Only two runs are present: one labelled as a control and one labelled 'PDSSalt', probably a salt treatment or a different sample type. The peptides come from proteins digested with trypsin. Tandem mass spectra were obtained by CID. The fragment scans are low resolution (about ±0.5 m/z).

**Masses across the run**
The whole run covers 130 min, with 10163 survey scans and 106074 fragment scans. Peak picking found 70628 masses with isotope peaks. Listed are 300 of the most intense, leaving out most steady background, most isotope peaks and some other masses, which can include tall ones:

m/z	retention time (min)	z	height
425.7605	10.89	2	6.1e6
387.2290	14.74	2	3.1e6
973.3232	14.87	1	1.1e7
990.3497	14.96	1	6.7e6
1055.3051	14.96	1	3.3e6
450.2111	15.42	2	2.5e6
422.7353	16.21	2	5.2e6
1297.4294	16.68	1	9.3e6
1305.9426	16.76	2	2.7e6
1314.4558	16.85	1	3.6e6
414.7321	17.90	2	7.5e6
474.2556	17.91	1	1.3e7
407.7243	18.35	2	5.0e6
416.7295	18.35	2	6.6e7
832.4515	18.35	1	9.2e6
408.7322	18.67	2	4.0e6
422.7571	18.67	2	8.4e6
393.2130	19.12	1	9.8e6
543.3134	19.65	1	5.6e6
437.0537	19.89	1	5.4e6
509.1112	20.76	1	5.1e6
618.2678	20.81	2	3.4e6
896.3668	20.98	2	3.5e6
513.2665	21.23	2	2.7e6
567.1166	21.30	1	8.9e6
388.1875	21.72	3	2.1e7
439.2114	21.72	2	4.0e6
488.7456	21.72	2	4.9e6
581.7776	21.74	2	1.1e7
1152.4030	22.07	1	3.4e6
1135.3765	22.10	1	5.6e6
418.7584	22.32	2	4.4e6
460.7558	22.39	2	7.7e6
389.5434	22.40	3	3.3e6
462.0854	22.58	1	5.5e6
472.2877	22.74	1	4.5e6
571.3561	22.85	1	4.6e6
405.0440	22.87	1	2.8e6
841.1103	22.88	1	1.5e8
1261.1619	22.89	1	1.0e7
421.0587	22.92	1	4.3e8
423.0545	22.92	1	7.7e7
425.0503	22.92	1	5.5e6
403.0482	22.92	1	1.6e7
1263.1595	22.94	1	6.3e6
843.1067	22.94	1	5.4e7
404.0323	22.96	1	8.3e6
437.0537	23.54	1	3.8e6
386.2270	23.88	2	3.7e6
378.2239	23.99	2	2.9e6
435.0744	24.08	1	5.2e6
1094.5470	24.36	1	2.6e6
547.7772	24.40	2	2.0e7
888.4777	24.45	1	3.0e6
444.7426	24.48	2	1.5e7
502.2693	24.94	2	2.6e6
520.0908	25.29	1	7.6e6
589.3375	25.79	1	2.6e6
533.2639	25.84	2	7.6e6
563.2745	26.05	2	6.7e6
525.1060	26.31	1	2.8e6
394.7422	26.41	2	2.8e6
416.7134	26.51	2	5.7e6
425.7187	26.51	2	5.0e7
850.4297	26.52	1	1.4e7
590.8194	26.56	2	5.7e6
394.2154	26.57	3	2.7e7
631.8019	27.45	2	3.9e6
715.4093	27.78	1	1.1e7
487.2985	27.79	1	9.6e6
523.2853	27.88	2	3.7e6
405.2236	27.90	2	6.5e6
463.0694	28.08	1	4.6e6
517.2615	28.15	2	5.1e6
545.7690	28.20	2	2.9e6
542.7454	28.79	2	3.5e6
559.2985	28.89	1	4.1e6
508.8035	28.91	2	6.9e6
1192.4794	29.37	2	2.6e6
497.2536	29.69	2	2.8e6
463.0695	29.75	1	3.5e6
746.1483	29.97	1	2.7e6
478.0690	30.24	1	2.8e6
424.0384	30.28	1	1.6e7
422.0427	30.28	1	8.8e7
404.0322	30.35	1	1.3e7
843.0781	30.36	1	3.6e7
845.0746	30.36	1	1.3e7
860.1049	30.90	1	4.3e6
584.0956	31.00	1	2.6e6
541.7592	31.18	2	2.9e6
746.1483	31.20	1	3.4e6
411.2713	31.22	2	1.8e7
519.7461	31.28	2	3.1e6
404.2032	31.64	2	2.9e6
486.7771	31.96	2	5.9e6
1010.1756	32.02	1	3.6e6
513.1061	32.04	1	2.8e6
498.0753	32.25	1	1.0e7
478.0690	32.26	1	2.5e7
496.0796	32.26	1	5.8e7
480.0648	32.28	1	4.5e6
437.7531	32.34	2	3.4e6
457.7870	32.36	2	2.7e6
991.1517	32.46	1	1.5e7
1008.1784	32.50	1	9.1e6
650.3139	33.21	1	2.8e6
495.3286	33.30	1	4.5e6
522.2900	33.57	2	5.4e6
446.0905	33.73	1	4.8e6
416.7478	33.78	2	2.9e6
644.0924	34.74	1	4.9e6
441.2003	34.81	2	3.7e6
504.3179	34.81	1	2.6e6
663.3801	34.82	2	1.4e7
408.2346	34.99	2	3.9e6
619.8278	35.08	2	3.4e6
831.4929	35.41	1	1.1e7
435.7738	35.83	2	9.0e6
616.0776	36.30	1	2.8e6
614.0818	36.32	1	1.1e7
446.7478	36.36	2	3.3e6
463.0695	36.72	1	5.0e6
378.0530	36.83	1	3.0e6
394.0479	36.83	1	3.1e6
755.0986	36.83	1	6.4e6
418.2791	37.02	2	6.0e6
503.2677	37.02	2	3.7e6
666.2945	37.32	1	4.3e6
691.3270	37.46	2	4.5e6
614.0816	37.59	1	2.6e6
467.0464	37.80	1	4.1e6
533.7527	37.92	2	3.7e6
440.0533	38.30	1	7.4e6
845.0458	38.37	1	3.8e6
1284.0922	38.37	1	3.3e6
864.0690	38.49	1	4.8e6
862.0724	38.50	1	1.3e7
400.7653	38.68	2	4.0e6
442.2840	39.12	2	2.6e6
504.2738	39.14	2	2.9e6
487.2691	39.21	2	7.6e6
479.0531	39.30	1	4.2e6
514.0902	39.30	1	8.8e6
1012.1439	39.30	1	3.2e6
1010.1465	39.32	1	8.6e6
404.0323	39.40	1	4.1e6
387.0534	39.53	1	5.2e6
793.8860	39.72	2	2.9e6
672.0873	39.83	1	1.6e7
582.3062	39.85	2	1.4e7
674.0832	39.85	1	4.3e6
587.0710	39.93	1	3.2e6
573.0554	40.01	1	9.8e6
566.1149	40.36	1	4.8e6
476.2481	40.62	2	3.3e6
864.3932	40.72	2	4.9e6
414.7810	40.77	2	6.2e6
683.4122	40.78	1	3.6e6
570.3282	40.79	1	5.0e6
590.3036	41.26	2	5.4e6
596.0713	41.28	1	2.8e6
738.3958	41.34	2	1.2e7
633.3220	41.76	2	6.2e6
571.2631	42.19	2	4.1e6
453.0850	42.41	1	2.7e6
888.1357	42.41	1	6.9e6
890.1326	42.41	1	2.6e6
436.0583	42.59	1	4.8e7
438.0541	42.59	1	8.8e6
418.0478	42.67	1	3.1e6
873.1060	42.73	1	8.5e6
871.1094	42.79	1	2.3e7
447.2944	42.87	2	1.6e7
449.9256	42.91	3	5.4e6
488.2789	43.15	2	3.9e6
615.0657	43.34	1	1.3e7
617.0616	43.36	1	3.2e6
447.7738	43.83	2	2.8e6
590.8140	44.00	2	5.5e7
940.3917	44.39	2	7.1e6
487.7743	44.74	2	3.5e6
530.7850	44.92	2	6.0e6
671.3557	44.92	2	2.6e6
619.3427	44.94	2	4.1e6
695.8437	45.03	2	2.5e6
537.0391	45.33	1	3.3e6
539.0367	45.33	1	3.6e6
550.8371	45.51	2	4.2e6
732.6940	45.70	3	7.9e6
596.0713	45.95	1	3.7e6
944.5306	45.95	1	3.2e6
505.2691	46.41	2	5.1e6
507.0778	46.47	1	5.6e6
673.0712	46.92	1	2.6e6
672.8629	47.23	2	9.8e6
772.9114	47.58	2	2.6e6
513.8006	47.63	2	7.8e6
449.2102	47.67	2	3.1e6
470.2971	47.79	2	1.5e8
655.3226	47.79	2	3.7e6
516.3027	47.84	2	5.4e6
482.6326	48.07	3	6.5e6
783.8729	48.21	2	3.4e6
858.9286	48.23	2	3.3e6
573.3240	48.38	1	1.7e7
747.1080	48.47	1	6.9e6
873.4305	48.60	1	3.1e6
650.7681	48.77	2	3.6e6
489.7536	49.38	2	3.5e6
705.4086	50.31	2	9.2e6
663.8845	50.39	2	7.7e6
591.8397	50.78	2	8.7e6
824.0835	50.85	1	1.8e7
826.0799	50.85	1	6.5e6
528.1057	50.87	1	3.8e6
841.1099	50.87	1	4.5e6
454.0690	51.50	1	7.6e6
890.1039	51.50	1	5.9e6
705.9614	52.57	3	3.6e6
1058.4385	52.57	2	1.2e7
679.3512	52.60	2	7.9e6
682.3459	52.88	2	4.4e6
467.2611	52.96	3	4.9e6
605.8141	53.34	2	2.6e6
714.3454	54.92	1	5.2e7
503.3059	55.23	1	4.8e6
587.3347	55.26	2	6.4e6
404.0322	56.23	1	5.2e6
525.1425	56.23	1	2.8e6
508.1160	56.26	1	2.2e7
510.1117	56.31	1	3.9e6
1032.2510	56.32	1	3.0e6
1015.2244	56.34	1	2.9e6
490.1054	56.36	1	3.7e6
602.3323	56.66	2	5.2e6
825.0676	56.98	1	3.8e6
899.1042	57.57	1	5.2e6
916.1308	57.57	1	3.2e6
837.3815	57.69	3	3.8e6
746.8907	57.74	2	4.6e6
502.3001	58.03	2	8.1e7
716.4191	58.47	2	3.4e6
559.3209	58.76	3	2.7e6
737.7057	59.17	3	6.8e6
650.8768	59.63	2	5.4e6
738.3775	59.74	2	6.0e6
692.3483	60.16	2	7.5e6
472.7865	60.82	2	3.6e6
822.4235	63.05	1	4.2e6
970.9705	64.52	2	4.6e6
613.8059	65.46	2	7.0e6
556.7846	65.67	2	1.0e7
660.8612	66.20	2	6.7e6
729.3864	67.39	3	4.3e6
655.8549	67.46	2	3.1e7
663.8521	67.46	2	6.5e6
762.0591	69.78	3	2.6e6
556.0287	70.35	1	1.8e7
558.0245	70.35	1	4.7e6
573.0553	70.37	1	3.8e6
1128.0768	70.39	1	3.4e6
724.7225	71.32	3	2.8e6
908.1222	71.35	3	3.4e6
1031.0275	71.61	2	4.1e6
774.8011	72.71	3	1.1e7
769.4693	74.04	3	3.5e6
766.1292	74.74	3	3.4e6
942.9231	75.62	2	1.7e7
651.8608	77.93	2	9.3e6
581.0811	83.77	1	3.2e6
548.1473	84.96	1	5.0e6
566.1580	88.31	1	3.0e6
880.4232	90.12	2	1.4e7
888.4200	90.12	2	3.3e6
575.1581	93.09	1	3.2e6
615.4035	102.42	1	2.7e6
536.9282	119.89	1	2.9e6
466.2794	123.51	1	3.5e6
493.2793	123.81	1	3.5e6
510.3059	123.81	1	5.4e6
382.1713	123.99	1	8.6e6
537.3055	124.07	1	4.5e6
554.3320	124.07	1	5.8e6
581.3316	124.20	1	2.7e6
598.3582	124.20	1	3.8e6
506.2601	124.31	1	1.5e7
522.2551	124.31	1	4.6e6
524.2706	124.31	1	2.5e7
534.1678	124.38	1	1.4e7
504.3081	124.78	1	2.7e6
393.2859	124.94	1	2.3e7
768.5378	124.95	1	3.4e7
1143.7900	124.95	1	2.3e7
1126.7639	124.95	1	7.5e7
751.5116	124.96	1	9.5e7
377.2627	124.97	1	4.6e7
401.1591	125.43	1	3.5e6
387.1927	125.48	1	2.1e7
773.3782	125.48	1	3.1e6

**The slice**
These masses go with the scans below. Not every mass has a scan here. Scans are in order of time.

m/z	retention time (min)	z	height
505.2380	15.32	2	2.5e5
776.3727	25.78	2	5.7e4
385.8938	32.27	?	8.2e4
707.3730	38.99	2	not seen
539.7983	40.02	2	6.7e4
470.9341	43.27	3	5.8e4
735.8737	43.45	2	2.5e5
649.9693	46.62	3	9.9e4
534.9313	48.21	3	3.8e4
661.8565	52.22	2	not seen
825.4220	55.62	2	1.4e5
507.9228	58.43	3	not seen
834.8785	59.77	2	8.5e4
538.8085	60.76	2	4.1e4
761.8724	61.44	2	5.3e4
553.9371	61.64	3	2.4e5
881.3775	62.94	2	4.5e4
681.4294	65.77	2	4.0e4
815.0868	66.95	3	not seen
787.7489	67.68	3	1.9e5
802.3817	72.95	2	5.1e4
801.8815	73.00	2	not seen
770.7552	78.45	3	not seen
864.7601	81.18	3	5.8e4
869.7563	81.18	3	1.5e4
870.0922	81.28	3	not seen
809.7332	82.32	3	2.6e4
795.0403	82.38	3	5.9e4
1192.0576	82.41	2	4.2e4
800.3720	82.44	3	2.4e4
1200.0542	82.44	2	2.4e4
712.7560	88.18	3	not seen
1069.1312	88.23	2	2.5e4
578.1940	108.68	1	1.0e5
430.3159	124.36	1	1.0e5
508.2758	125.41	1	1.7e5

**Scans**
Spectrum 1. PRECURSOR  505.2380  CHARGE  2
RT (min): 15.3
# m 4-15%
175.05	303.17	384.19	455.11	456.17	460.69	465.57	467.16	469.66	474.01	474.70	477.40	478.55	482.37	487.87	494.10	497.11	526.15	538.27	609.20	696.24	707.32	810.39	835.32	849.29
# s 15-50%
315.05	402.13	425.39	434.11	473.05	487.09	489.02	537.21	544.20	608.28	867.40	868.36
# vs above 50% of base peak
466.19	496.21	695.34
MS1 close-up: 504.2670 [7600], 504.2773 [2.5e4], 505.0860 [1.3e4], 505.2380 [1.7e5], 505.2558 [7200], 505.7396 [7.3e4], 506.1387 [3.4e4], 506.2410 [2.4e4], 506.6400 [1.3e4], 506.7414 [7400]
Peak identities: 175.05 (y1) | 303.17 (y2) | 315.05 (b4) | 384.19 (b5-18) | 402.13 (b5) | 434.11 (y8^2) | 455.11 (b6-18) | 460.69 (y9-18^2) | 466.19 (y3) | 467.16 (y3 isotope) | 469.66 (y9^2) | 473.05 (b6) | 474.01 (b6 isotope) | 496.21 (parent-18^2) | 526.15 (b7-18) | 537.21 (y4) | 538.27 (y4 isotope) | 544.20 (b7) | 608.28 (y5) | 609.20 (y5 isotope) | 695.34 (y6) | 696.24 (y6 isotope) | 707.32 (b8) | 810.39 (y7) | 835.32 (b9) | 849.29 (y8-18) | 867.40 (y8) | 868.36 (y8 isotope)
Matches:
1. AAGDSAAYQR, probability 0.99

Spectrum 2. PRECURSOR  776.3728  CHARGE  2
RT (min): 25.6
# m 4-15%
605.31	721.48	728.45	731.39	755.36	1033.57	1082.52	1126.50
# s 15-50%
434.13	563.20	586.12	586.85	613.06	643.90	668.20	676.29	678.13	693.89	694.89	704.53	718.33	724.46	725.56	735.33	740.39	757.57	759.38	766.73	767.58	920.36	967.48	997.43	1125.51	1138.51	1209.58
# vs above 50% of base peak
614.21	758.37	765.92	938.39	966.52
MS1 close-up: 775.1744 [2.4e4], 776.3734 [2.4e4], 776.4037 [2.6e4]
Peak identities: 586.12 (b7) | 605.31 (y13^2) | 614.21 (y6) | 676.29 (y15^2) | 767.58 (parent-18^2) | 920.36 (b11-18) | 938.39 (b11) | 966.52 (y10) | 967.48 (y10 isotope) | 1138.51 (y12) | 1209.58 (y13)
Matches:
1. EAAAAGDPSPAPPSGTR, probability 0.90

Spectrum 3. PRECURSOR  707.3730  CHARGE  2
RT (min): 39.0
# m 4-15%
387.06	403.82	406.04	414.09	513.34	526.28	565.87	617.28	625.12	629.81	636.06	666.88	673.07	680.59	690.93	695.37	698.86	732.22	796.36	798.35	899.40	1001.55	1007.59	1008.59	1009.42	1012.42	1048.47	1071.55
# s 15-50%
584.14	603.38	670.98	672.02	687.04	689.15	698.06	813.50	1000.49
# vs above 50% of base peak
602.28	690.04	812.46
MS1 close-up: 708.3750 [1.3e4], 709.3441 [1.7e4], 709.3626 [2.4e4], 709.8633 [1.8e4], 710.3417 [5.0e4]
Peak identities: 414.09 (b5) | 584.14 (b7-18) | 602.28 (b7) | 603.38 (b7 isotope) | 698.06 (parent-18^2) | 798.35 (b9) | 812.46 (y8) | 813.50 (y8 isotope) | 899.40 (b10) | 1000.49 (y10) | 1001.55 (y10 isotope) | 1071.55 (y11)
Matches:
1. AAAEAGMPVTPVTAK, probability 0.99

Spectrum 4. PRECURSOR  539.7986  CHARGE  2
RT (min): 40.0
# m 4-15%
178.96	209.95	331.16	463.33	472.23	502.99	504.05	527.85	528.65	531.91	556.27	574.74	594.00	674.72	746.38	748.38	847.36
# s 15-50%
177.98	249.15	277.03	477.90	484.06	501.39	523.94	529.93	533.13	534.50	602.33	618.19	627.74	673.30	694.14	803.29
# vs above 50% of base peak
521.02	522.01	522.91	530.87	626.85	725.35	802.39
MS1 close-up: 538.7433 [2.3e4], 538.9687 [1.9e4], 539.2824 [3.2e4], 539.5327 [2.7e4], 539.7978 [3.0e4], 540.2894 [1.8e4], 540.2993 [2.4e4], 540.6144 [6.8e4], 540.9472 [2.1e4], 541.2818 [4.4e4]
Peak identities: 249.15 (a2) | 277.03 (b2) | 331.16 (y3) | 501.39 (y5) | 530.87 (parent-18^2) | 602.33 (y6) | 673.30 (y7) | 748.38 (b7) | 802.39 (y8) | 803.29 (y8 isotope) | 847.36 (b8)
Matches:
1. YIEATGIVGR, probability 0.99

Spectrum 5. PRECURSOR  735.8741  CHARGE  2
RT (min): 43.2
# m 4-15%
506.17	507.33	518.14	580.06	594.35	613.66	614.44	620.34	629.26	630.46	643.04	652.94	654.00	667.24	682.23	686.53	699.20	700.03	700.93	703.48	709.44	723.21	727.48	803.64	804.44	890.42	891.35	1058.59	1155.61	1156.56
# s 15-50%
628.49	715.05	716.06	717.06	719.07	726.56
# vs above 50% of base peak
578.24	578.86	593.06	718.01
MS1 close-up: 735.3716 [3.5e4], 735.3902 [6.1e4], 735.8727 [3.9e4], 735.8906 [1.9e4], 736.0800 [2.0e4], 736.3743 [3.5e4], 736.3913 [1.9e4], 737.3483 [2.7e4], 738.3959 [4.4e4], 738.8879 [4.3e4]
Peak identities: 518.14 (y4-17) | 578.24 (y11^2) | 613.66 (y12^2) | 667.24 (b7) | 726.56 (parent-18^2) | 803.64 (y7) | 890.42 (y8) | 891.35 (y8 isotope) | 1058.59 (y10) | 1155.61 (y11)
Matches:
1. DQAPPASGPNQIFK selected as M+1, probability 0.60
2. another sequence or form, probability 0.40

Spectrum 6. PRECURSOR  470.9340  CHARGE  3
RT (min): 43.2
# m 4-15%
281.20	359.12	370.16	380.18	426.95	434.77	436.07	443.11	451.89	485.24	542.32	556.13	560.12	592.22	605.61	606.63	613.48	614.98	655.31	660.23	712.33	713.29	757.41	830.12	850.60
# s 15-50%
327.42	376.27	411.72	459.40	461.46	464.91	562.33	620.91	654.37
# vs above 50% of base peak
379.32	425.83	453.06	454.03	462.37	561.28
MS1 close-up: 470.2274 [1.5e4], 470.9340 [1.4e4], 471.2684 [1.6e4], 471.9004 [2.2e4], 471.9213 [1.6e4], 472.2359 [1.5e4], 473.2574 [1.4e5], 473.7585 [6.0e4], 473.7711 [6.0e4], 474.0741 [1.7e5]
Peak identities: 281.20 (y5^2) | 359.12 (y3) | 376.27 (b7^2) | 379.32 (y7^2) | 425.83 (b8^2) | 561.28 (y5) | 620.91 (y11^2) | 654.37 (b6) | 655.31 (b6 isotope) | 660.23 (y6) | 757.41 (y7) | 850.60 (b8)
Matches:
1. GIMRPVPVSDALR, probability 0.99

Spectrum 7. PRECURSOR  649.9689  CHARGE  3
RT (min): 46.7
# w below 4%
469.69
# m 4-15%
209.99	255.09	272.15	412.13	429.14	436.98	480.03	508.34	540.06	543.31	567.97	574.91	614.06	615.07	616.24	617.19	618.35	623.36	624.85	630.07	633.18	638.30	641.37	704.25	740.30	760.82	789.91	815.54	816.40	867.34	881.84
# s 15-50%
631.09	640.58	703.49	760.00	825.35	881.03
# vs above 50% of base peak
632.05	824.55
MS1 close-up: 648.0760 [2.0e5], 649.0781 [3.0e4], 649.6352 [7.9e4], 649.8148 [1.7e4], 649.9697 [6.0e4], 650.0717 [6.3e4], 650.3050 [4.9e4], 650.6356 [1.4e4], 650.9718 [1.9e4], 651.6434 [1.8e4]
Peak identities: 272.15 (a2) | 429.14 (b3) | 508.34 (y9^2) | 616.24 (y6) | 623.36 (y11^2) | 703.49 (y12^2) | 760.00 (y13^2) | 824.55 (y14^2) | 881.03 (y15^2)
Matches:
1. WLEIC[Carbamidomethyl]DDNREPVGESK selected as M+1, probability 0.90

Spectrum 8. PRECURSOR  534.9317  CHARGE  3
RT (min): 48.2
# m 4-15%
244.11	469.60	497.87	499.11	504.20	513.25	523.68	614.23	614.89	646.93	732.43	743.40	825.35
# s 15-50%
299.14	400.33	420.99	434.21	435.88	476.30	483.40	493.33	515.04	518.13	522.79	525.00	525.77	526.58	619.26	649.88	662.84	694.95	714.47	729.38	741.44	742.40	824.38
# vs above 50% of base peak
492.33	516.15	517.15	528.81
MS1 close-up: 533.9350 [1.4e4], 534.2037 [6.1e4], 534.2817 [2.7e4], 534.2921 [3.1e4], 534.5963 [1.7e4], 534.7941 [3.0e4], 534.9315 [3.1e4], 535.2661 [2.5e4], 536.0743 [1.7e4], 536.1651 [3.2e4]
Peak identities: 400.33 (b7^2) | 435.88 (b8^2) | 492.33 (b9^2) | 504.20 (y4) | 516.15 (y9^2) | 528.81 (parent-18^3) | 614.23 (b11^2) | 619.26 (y5) | 649.88 (b12^2) | 732.43 (y6)
Matches:
1. RVDEALDALDEAER selected as M+1, probability 0.99

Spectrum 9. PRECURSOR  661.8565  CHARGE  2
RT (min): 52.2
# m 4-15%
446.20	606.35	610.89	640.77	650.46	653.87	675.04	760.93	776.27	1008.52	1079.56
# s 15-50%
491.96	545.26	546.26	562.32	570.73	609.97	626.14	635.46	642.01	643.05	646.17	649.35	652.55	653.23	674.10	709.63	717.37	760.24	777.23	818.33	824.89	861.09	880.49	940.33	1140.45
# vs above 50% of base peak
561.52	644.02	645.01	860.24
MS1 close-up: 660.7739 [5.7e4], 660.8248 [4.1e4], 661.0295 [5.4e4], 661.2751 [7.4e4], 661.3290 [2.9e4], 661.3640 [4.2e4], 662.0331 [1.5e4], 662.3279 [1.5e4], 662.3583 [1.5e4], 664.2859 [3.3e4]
Peak identities: 446.20 (y4) | 561.52 (y10^2) | 606.35 (b5) | 652.55 (parent-18^2) | 717.37 (y7) | 880.49 (y8) | 1008.52 (y9)
Matches:
1. SNLQYASLSALR, probability 0.99

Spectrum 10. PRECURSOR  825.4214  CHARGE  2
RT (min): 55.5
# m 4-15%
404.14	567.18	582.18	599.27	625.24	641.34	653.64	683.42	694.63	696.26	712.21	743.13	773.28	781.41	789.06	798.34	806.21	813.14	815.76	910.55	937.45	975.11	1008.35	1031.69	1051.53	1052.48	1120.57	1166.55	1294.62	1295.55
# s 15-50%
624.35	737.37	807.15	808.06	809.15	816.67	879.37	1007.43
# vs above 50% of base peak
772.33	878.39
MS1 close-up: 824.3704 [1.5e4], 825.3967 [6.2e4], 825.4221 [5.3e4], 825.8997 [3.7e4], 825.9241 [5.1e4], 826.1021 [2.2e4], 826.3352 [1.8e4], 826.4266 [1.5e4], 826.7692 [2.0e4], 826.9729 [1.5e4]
Peak identities: 404.14 (y4) | 567.18 (y5) | 582.18 (b5-17) | 599.27 (b5) | 624.35 (y6) | 625.24 (y6 isotope) | 696.26 (b6-17) | 737.37 (y7) | 798.34 (a7) | 816.67 (parent-18^2) | 937.45 (y9) | 1051.53 (y10) | 1166.55 (y11) | 1294.62 (y12) | 1295.55 (y12 isotope)
Matches:
1. LLEQDNLSLGYDAAK, probability 0.99

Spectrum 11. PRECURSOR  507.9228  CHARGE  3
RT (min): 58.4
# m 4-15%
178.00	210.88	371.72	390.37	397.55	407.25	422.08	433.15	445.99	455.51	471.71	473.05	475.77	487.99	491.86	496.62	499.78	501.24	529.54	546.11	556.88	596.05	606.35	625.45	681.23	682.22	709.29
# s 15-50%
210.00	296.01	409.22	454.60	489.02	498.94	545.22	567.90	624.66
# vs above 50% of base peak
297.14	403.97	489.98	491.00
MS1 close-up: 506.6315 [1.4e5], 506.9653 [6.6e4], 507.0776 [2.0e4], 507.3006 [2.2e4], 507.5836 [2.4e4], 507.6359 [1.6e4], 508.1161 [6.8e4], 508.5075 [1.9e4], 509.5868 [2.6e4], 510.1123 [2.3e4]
Peak identities: 371.72 (b8^2) | 407.25 (b9^2) | 433.15 (y3) | 473.05 (b5) | 475.77 (y8^2) | 489.02 (b10^2) | 709.29 (y5)
Matches:
1. VDSNGVVAAYLEER, probability 0.90

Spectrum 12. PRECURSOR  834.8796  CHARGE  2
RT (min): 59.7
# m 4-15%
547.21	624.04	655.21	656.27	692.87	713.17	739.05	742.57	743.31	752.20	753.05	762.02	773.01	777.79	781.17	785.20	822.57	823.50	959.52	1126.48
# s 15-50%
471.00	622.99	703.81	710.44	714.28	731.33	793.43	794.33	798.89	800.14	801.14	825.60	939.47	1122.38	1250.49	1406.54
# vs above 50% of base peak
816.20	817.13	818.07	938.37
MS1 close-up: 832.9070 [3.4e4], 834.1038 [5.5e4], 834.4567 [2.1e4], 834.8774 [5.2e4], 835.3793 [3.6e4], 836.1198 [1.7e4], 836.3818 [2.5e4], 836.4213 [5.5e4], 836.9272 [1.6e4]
Peak identities: 547.21 (y4) | 703.81 (b12^2) | 710.44 (y5) | 713.17 (b7-18) | 714.28 (b7-17) | 731.33 (b7) | 743.31 (y12^2 or b13-18^2) | 825.60 (parent-18^2) | 938.37 (y7) | 939.47 (y7 isotope) | 1122.38 (b10) | 1126.48 (y9) | 1250.49 (b11) | 1406.54 (b12)
Matches:
1. AINDEGMPMYQRPF, probability 0.99

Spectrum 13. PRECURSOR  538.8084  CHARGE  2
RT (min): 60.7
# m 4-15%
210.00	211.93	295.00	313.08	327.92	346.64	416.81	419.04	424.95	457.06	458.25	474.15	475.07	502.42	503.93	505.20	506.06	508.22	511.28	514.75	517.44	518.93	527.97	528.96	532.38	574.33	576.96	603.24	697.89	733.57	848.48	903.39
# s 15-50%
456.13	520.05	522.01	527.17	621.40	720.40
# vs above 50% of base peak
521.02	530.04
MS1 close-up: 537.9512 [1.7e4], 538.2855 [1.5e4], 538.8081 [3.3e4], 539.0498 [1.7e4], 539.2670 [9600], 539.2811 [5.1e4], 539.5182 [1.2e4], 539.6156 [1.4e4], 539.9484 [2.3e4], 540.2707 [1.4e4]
Peak identities: 424.95 (y7^2) | 456.13 (b4) | 474.15 (y4) | 530.04 (parent-18^2) | 603.24 (b5) | 621.40 (y5) | 720.40 (y6) | 848.48 (y7)
Matches:
1. DLQVFTVVR, probability 0.98

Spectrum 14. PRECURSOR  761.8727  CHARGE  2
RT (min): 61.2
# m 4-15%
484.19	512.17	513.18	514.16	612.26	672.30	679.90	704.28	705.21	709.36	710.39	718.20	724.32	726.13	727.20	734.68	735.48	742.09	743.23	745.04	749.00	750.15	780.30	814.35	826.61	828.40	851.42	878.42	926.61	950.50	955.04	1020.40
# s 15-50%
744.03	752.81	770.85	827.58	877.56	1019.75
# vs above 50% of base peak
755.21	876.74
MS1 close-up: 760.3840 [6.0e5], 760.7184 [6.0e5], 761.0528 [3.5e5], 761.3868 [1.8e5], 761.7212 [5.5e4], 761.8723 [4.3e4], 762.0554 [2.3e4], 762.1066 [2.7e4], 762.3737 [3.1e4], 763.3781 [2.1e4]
Peak identities: 672.30 (b7) | 709.36 (y5) | 743.23 (b8) | 752.81 (parent-18^2) | 780.30 (y6) | 814.35 (b9) | 851.42 (y7) | 950.50 (y8)
Matches:
1. VDSN[Deamidated]GVVAAYLEER, probability 0.70
2. another sequence or form, probability 0.30

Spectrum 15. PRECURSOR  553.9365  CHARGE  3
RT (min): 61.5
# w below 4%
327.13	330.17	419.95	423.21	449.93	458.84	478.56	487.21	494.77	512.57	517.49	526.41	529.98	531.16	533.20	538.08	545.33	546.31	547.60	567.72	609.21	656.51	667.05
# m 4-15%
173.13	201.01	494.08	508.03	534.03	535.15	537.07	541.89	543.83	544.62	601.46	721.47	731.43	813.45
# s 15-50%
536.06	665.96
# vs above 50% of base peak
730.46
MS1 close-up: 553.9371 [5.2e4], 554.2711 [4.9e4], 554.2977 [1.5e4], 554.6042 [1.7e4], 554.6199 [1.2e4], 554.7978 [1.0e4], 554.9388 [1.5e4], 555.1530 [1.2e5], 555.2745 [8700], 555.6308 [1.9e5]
Peak identities: 201.01 (b2) | 423.21 (y7^2) | 494.08 (y9^2) | 508.03 (y4) | 543.83 (y10^2) | 601.46 (y11^2) | 665.96 (y12^2) | 730.46 (y13^2)
Matches:
1. SLEEDVAAHVTGEFR, probability 0.60
2. SLEEDVAAHITGDFR, probability 0.35

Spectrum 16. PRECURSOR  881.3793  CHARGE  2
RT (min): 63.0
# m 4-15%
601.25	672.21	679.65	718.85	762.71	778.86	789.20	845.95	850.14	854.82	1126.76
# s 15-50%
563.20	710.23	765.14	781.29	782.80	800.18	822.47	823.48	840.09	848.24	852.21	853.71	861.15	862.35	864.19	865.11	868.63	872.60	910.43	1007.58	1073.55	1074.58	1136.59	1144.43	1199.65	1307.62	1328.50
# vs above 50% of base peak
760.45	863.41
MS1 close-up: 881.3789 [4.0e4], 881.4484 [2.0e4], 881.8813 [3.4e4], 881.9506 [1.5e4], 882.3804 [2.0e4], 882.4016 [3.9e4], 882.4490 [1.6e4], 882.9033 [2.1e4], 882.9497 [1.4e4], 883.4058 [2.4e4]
Peak identities: 563.20 (y4) | 601.25 (b6-17) | 672.21 (b7-17) | 710.23 (y5) | 760.45 (y12^2) | 781.29 (y6) | 845.95 (y14^2) | 852.21 (b8) | 872.60 (parent-18^2) | 910.43 (y7) | 1073.55 (y8) | 1074.58 (y8 isotope) | 1144.43 (y9) | 1307.62 (y10) | 1328.50 (b12)
Matches:
1. AGNPDYAYEAFEQMR, probability 0.99

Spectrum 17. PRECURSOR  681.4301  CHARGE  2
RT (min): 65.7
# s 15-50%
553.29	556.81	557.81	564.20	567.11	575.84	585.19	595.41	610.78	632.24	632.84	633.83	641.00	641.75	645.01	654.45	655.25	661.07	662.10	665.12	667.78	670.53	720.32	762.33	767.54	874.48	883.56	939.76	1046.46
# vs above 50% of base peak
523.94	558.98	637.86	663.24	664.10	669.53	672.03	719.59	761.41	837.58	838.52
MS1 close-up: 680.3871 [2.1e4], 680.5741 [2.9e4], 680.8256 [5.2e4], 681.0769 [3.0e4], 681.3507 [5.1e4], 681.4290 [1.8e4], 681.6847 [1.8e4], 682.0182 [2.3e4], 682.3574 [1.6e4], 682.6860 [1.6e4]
Peak identities: 553.29 (y5) | 595.41 (b6) | 654.45 (y6) | 767.54 (y7) | 838.52 (y8)
Matches:
1. VPITIALTPPIAR, probability 0.90

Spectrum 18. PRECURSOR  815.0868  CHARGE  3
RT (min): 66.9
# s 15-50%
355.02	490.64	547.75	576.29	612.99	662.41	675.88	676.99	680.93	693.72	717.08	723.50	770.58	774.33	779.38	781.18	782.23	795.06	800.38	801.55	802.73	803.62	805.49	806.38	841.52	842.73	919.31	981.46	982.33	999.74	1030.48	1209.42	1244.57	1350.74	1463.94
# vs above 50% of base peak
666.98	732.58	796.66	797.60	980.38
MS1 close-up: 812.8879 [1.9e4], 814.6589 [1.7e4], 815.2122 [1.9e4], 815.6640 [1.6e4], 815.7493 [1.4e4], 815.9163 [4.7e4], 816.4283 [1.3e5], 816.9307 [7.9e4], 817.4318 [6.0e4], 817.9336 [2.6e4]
Peak identities: 490.64 (y9^2) | 666.98 (y13^2) | 675.88 (b14^2) | 723.50 (b15-18^2 or b7-18) | 732.58 (b15^2) | 781.18 (b16^2) | 782.23 (y7) | 801.55 (y16^2) | 980.38 (y9) | 981.46 (y9 isotope) | 1350.74 (b14) | 1463.94 (b15)
Matches:
1. IEILGTNTPTAPAALPTNN[Deamidated]GSYAR, probability 0.55
2. another sequence or form, probability 0.45

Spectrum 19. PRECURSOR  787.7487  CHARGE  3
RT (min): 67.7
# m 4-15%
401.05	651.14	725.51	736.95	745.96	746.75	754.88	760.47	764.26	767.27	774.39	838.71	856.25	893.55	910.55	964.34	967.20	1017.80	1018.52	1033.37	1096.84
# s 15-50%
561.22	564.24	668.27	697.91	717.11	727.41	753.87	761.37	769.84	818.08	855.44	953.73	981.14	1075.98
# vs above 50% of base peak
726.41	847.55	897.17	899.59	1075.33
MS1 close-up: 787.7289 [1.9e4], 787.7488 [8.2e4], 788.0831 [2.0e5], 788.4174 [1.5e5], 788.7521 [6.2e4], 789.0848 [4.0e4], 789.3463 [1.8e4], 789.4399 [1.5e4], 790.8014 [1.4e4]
Peak identities: 401.05 (y3) | 561.22 (b10^2) | 564.24 (y4) | 668.27 (b6) | 726.41 (y11^2) | 753.87 (b13^2) | 818.08 (b14^2) | 847.55 (y13^2) | 855.44 (y6) | 893.55 (b8-17) | 897.17 (y14^2) | 899.59 (b15^2) | 910.55 (b8) | 953.73 (y15^2) | 981.14 (b16^2) | 1018.52 (y16^2) | 1075.33 (y17^2)
Matches:
1. VLNELVLEPLKEEQYYEPR, probability 0.99

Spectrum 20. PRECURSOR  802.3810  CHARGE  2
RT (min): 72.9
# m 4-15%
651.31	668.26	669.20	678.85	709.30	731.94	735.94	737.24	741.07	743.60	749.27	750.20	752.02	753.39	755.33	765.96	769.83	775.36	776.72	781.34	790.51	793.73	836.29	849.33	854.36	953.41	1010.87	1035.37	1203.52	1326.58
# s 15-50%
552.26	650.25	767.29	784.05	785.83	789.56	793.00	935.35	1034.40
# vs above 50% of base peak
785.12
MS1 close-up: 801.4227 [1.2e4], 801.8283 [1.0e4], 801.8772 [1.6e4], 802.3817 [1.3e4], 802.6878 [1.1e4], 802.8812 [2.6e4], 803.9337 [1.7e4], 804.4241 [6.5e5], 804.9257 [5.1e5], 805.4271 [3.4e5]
Peak identities: 650.25 (y6 or b5-18) | 668.26 (b5) | 749.27 (y7) | 793.00 (parent-18^2) | 836.29 (b6-18) | 854.36 (b6) | 935.35 (y8) | 953.41 (b7) | 1326.58 (y11)
Matches:
1. IYDYLWVAEDGMK selected as M+1, probability 0.80
2. another sequence or form, probability 0.20

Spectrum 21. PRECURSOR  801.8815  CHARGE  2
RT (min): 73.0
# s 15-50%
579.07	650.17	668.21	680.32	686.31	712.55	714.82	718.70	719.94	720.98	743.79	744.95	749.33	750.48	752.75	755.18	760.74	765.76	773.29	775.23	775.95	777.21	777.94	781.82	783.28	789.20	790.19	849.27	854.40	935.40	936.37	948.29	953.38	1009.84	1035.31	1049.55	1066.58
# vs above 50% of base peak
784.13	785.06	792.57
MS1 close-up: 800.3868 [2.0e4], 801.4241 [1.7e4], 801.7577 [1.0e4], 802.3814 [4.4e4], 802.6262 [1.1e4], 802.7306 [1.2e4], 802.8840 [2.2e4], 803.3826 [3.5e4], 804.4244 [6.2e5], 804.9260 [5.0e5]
Peak identities: 579.07 (y5) | 650.17 (y6) | 668.21 (b5) | 749.33 (y7) | 792.57 (parent-18^2) | 854.40 (b6) | 935.40 (y8) | 936.37 (y8 isotope) | 953.38 (b7)
Matches:
1. IYDYLWVAEDGMK, probability 0.65
2. another sequence or form, probability 0.35

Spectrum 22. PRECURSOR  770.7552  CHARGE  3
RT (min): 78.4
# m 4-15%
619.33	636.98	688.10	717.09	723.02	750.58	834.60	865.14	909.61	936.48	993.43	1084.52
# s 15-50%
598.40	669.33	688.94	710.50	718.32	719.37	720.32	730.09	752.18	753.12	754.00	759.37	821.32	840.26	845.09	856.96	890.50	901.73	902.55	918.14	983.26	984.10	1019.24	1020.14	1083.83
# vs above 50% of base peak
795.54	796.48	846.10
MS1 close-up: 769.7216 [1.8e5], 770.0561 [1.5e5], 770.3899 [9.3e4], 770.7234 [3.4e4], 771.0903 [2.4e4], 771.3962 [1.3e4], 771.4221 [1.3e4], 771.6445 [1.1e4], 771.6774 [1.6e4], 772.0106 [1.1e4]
Peak identities: 598.40 (y6) | 669.33 (y7) | 688.10 (b15^2) | 750.58 (y8-18) | 821.32 (b18^2) | 840.26 (y18^2) | 856.96 (b19^2) | 918.14 (y20^2) | 936.48 (y10) | 993.43 (y11)
Matches:
1. SFAAVGVDPAVM[Oxidation]GVGPAVAIPAAVK, probability 0.90

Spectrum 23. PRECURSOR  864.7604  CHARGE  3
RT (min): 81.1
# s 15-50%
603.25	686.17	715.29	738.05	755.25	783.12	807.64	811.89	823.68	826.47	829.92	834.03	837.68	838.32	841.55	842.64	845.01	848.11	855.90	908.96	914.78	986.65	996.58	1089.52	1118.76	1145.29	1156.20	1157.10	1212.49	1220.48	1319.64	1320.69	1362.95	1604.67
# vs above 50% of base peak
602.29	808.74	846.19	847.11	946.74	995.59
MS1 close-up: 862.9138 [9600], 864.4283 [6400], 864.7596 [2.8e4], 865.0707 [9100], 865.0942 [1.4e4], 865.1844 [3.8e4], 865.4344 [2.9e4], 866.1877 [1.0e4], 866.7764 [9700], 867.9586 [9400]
Peak identities: none
Matches: unassigned

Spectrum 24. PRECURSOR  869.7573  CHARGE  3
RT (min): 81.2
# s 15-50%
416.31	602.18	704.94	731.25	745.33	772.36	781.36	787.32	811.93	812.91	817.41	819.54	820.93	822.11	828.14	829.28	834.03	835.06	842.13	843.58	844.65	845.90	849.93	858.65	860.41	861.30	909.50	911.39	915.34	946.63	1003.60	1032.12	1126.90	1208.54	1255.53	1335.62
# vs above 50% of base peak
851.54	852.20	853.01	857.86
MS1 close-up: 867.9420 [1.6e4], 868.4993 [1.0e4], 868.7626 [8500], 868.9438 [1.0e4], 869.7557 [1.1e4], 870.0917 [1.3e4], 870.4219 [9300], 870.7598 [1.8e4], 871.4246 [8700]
Peak identities: 416.31 (y3) | 602.18 (y5) | 731.25 (y6) | 745.33 (b14-18^2) | 781.36 (b6) | 842.13 (y15^2) | 1003.60 (b18^2) | 1032.12 (b19^2) | 1126.90 (y20^2) | 1335.62 (b12)
Matches:
1. ELIDM[Oxidation]YSGPDVVTAIQQEGELQR, probability 0.90

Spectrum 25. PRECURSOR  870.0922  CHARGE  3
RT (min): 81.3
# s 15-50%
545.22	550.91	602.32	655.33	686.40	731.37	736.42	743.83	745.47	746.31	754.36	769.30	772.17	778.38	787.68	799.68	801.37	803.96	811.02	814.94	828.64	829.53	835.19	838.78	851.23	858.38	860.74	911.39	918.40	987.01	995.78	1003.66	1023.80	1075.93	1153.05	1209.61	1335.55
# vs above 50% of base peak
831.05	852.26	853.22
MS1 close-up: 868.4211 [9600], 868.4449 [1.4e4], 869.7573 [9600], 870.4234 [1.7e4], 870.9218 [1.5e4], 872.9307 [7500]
Peak identities: 545.22 (y4) | 550.91 (y9^2) | 602.32 (y5) | 686.40 (y12^2) | 731.37 (y6) | 745.47 (b14-18^2) | 754.36 (b14^2) | 811.02 (b15^2) | 995.78 (y18^2) | 1003.66 (b18^2) | 1153.05 (b21^2) | 1335.55 (b12)
Matches:
1. ELIDM[Oxidation]YSGPDVVTAIQQEGELQR selected as M+1, probability 0.90

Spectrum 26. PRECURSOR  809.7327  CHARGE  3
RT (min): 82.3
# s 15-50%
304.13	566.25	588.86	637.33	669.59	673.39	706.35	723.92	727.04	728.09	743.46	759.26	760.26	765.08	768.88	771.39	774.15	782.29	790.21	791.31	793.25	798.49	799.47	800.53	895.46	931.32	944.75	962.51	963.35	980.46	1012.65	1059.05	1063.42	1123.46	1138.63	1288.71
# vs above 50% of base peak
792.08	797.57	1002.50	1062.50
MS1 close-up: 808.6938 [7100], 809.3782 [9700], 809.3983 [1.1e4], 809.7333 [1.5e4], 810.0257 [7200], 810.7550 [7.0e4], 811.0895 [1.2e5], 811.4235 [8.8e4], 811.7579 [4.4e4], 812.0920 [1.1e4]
Peak identities: 304.13 (y2) | 566.25 (y4) | 637.33 (y5) | 673.39 (b13^2) | 743.46 (b15-18^2) | 895.46 (b18^2) | 931.32 (b19^2) | 962.51 (y9-18) | 963.35 (b9) | 980.46 (y9) | 1012.65 (b20^2) | 1062.50 (b10) | 1063.42 (b10 isotope) | 1138.63 (y11) | 1288.71 (b12)
Matches:
1. YDDNDVVAAVILGTGTNAAYVER selected as M+1, probability 0.90

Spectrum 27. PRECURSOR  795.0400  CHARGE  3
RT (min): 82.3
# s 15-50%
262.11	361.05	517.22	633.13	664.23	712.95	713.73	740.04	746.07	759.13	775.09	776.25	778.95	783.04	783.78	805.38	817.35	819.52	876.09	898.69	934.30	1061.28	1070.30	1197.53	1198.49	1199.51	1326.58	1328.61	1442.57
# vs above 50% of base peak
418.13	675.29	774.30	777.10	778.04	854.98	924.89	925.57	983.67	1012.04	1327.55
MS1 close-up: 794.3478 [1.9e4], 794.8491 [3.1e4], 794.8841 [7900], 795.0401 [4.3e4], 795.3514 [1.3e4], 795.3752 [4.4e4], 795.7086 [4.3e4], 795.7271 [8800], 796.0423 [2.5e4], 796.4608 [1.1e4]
Peak identities: 361.05 (y3) | 418.13 (y4) | 517.22 (y5) | 633.13 (b6) | 675.29 (y7) | 774.30 (y8) | 783.78 (y15^2) | 805.38 (b15^2) | 817.35 (b8) | 819.52 (y16^2) | 854.98 (b16^2) | 876.09 (y17^2) | 898.69 (b17^2) | 925.57 (y18^2) | 934.30 (b18^2) | 983.67 (b19^2) | 1012.04 (b20^2)
Matches:
1. EASDMVLADDNFSTIVSAVGEGR, probability 0.90

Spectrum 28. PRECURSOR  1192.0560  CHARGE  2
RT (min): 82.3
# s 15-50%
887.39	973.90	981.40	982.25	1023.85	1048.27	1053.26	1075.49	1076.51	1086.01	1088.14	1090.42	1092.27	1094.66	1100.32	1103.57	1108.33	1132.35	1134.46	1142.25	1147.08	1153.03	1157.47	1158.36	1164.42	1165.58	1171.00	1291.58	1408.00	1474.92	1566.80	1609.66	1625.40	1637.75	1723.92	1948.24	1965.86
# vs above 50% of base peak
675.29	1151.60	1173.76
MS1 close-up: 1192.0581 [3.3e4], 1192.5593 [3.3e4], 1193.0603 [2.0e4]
Peak identities: 675.29 (y7) | 887.39 (y9) | 1075.49 (y11) | 1076.51 (y11 isotope) | 1092.27 (y21^2) | 1566.80 (y15) | 1609.66 (b15) | 1637.75 (y16) | 1965.86 (b19)
Matches:
1. EASDMVLADDNFSTIVSAVGEGR, probability 0.90

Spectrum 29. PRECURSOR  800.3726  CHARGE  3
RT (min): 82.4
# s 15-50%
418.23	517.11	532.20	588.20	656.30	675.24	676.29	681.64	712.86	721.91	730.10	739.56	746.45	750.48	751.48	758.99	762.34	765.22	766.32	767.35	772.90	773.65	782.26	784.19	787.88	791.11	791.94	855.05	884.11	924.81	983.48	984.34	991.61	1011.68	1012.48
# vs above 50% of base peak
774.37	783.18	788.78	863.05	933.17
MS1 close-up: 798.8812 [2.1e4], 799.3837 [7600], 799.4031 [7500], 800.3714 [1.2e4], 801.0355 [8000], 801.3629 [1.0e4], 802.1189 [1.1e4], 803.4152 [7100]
Compared with scan 27, this peptide measures about 16.00 Da heavier. Shared peaks include scan 27's y4, y5, y7 and y8. Shifted by that mass, divided by the ion's charge: that scan's b16^2 to 863.05, b19^2 to 991.61.
Peak identities: 418.23 (y4) | 517.11 (y5) | 532.20 (b5-18 or b10^2) | 588.20 (y6) | 675.24 (y7) | 676.29 (y7 isotope) | 762.34 (b7) | 774.37 (y8) | 863.05 (b16^2) | 991.61 (b19^2)
Matches:
1. EASDM[Oxidation]VLADDNFSTIVSAVGEGR, probability 0.90

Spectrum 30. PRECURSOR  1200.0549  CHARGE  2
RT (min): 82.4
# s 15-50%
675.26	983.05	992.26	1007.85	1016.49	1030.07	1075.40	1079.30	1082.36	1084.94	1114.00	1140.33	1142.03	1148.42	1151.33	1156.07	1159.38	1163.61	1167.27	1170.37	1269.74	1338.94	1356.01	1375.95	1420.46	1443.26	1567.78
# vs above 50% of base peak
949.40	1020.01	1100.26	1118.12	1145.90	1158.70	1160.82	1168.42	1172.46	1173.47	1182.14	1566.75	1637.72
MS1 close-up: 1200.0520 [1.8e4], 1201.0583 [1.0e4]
Compared with scan 28, this peptide measures about 16.00 Da heavier. Recurring here: scan 28's y7, y11, y15 and y16. Moved by the same mass, divided by the ion's charge: that scan's y21^2 to 1100.26.
Peak identities: 675.26 (y7) | 1075.40 (y11) | 1100.26 (y21^2) | 1566.75 (y15) | 1567.78 (y15 isotope) | 1637.72 (y16)
Matches:
1. EASDM[Oxidation]VLADDNFSTIVSAVGEGR, probability 0.60
2. another sequence or form, probability 0.40

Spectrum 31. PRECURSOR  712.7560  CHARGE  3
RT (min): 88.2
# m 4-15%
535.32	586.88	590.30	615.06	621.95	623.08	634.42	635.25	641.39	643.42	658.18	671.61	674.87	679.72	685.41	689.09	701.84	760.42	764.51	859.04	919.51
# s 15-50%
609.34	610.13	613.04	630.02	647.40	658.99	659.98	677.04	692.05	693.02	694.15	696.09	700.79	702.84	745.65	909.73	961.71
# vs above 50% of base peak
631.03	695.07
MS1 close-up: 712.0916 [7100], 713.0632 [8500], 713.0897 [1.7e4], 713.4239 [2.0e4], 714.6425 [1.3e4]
Peak identities: 535.32 (y11^2) | 590.30 (y6) | 609.34 (b6) | 643.42 (y13^2) | 647.40 (y7) | 689.09 (b13^2) | 745.65 (b14^2) | 760.42 (y8) | 764.51 (y15^2) | 859.04 (b17^2) | 909.73 (b18^2) | 961.71 (y19^2)
Matches:
1. LTPLAIELSEPVILGGLTTAK, probability 0.90

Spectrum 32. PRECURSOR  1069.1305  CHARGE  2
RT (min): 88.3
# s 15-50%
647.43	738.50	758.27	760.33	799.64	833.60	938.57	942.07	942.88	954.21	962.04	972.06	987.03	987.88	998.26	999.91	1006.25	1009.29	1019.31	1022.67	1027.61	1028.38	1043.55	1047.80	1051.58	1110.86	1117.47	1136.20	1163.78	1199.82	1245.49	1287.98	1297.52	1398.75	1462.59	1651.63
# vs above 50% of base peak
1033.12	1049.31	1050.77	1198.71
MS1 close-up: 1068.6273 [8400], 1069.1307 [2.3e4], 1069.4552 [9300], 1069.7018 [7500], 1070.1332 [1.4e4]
Peak identities: 647.43 (y7) | 738.50 (b7) | 760.33 (y8) | 833.60 (b8-18) | 938.57 (b9) | 962.04 (y19^2) | 1198.71 (y12) | 1199.82 (y12 isotope) | 1398.75 (y14)
Matches:
1. LTPLAIELSEPVILGGLTTAK selected as M+1, probability 0.60
2. another sequence or form, probability 0.40

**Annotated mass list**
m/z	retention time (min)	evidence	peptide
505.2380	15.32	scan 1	AAGDSAAYQR
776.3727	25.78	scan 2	EAAAAGDPSPAPPSGTR
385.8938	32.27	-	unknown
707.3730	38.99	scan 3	AAAEAGMPVTPVTAK
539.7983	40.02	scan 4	YIEATGIVGR
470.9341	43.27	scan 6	GIMRPVPVSDALR
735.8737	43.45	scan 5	DQAPPASGPNQIFK selected as M+1 (uncertain)
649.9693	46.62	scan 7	WLEIC[Carbamidomethyl]DDNREPVGESK selected as M+1
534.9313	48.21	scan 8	RVDEALDALDEAER selected as M+1
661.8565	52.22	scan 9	SNLQYASLSALR
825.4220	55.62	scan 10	LLEQDNLSLGYDAAK
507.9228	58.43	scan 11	VDSNGVVAAYLEER
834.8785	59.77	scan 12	AINDEGMPMYQRPF
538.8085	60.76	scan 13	DLQVFTVVR
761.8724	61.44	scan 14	VDSN[Deamidated]GVVAAYLEER (uncertain)
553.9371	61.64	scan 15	SLEEDVAAHVTGEFR (uncertain)
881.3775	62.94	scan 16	AGNPDYAYEAFEQMR
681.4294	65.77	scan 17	VPITIALTPPIAR
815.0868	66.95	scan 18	IEILGTNTPTAPAALPTNN[Deamidated]GSYAR (uncertain)
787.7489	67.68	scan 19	VLNELVLEPLKEEQYYEPR
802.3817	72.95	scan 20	IYDYLWVAEDGMK selected as M+1 (uncertain)
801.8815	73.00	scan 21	IYDYLWVAEDGMK (uncertain)
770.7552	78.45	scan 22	SFAAVGVDPAVM[Oxidation]GVGPAVAIPAAVK
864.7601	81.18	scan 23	unknown
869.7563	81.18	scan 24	ELIDM[Oxidation]YSGPDVVTAIQQEGELQR
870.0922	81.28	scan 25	ELIDM[Oxidation]YSGPDVVTAIQQEGELQR selected as M+1
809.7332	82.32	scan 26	YDDNDVVAAVILGTGTNAAYVER selected as M+1
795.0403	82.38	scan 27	EASDMVLADDNFSTIVSAVGEGR
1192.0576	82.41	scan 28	EASDMVLADDNFSTIVSAVGEGR
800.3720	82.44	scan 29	EASDM[Oxidation]VLADDNFSTIVSAVGEGR
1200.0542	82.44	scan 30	EASDM[Oxidation]VLADDNFSTIVSAVGEGR (uncertain)
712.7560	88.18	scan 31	LTPLAIELSEPVILGGLTTAK
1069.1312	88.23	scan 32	LTPLAIELSEPVILGGLTTAK selected as M+1 (uncertain)
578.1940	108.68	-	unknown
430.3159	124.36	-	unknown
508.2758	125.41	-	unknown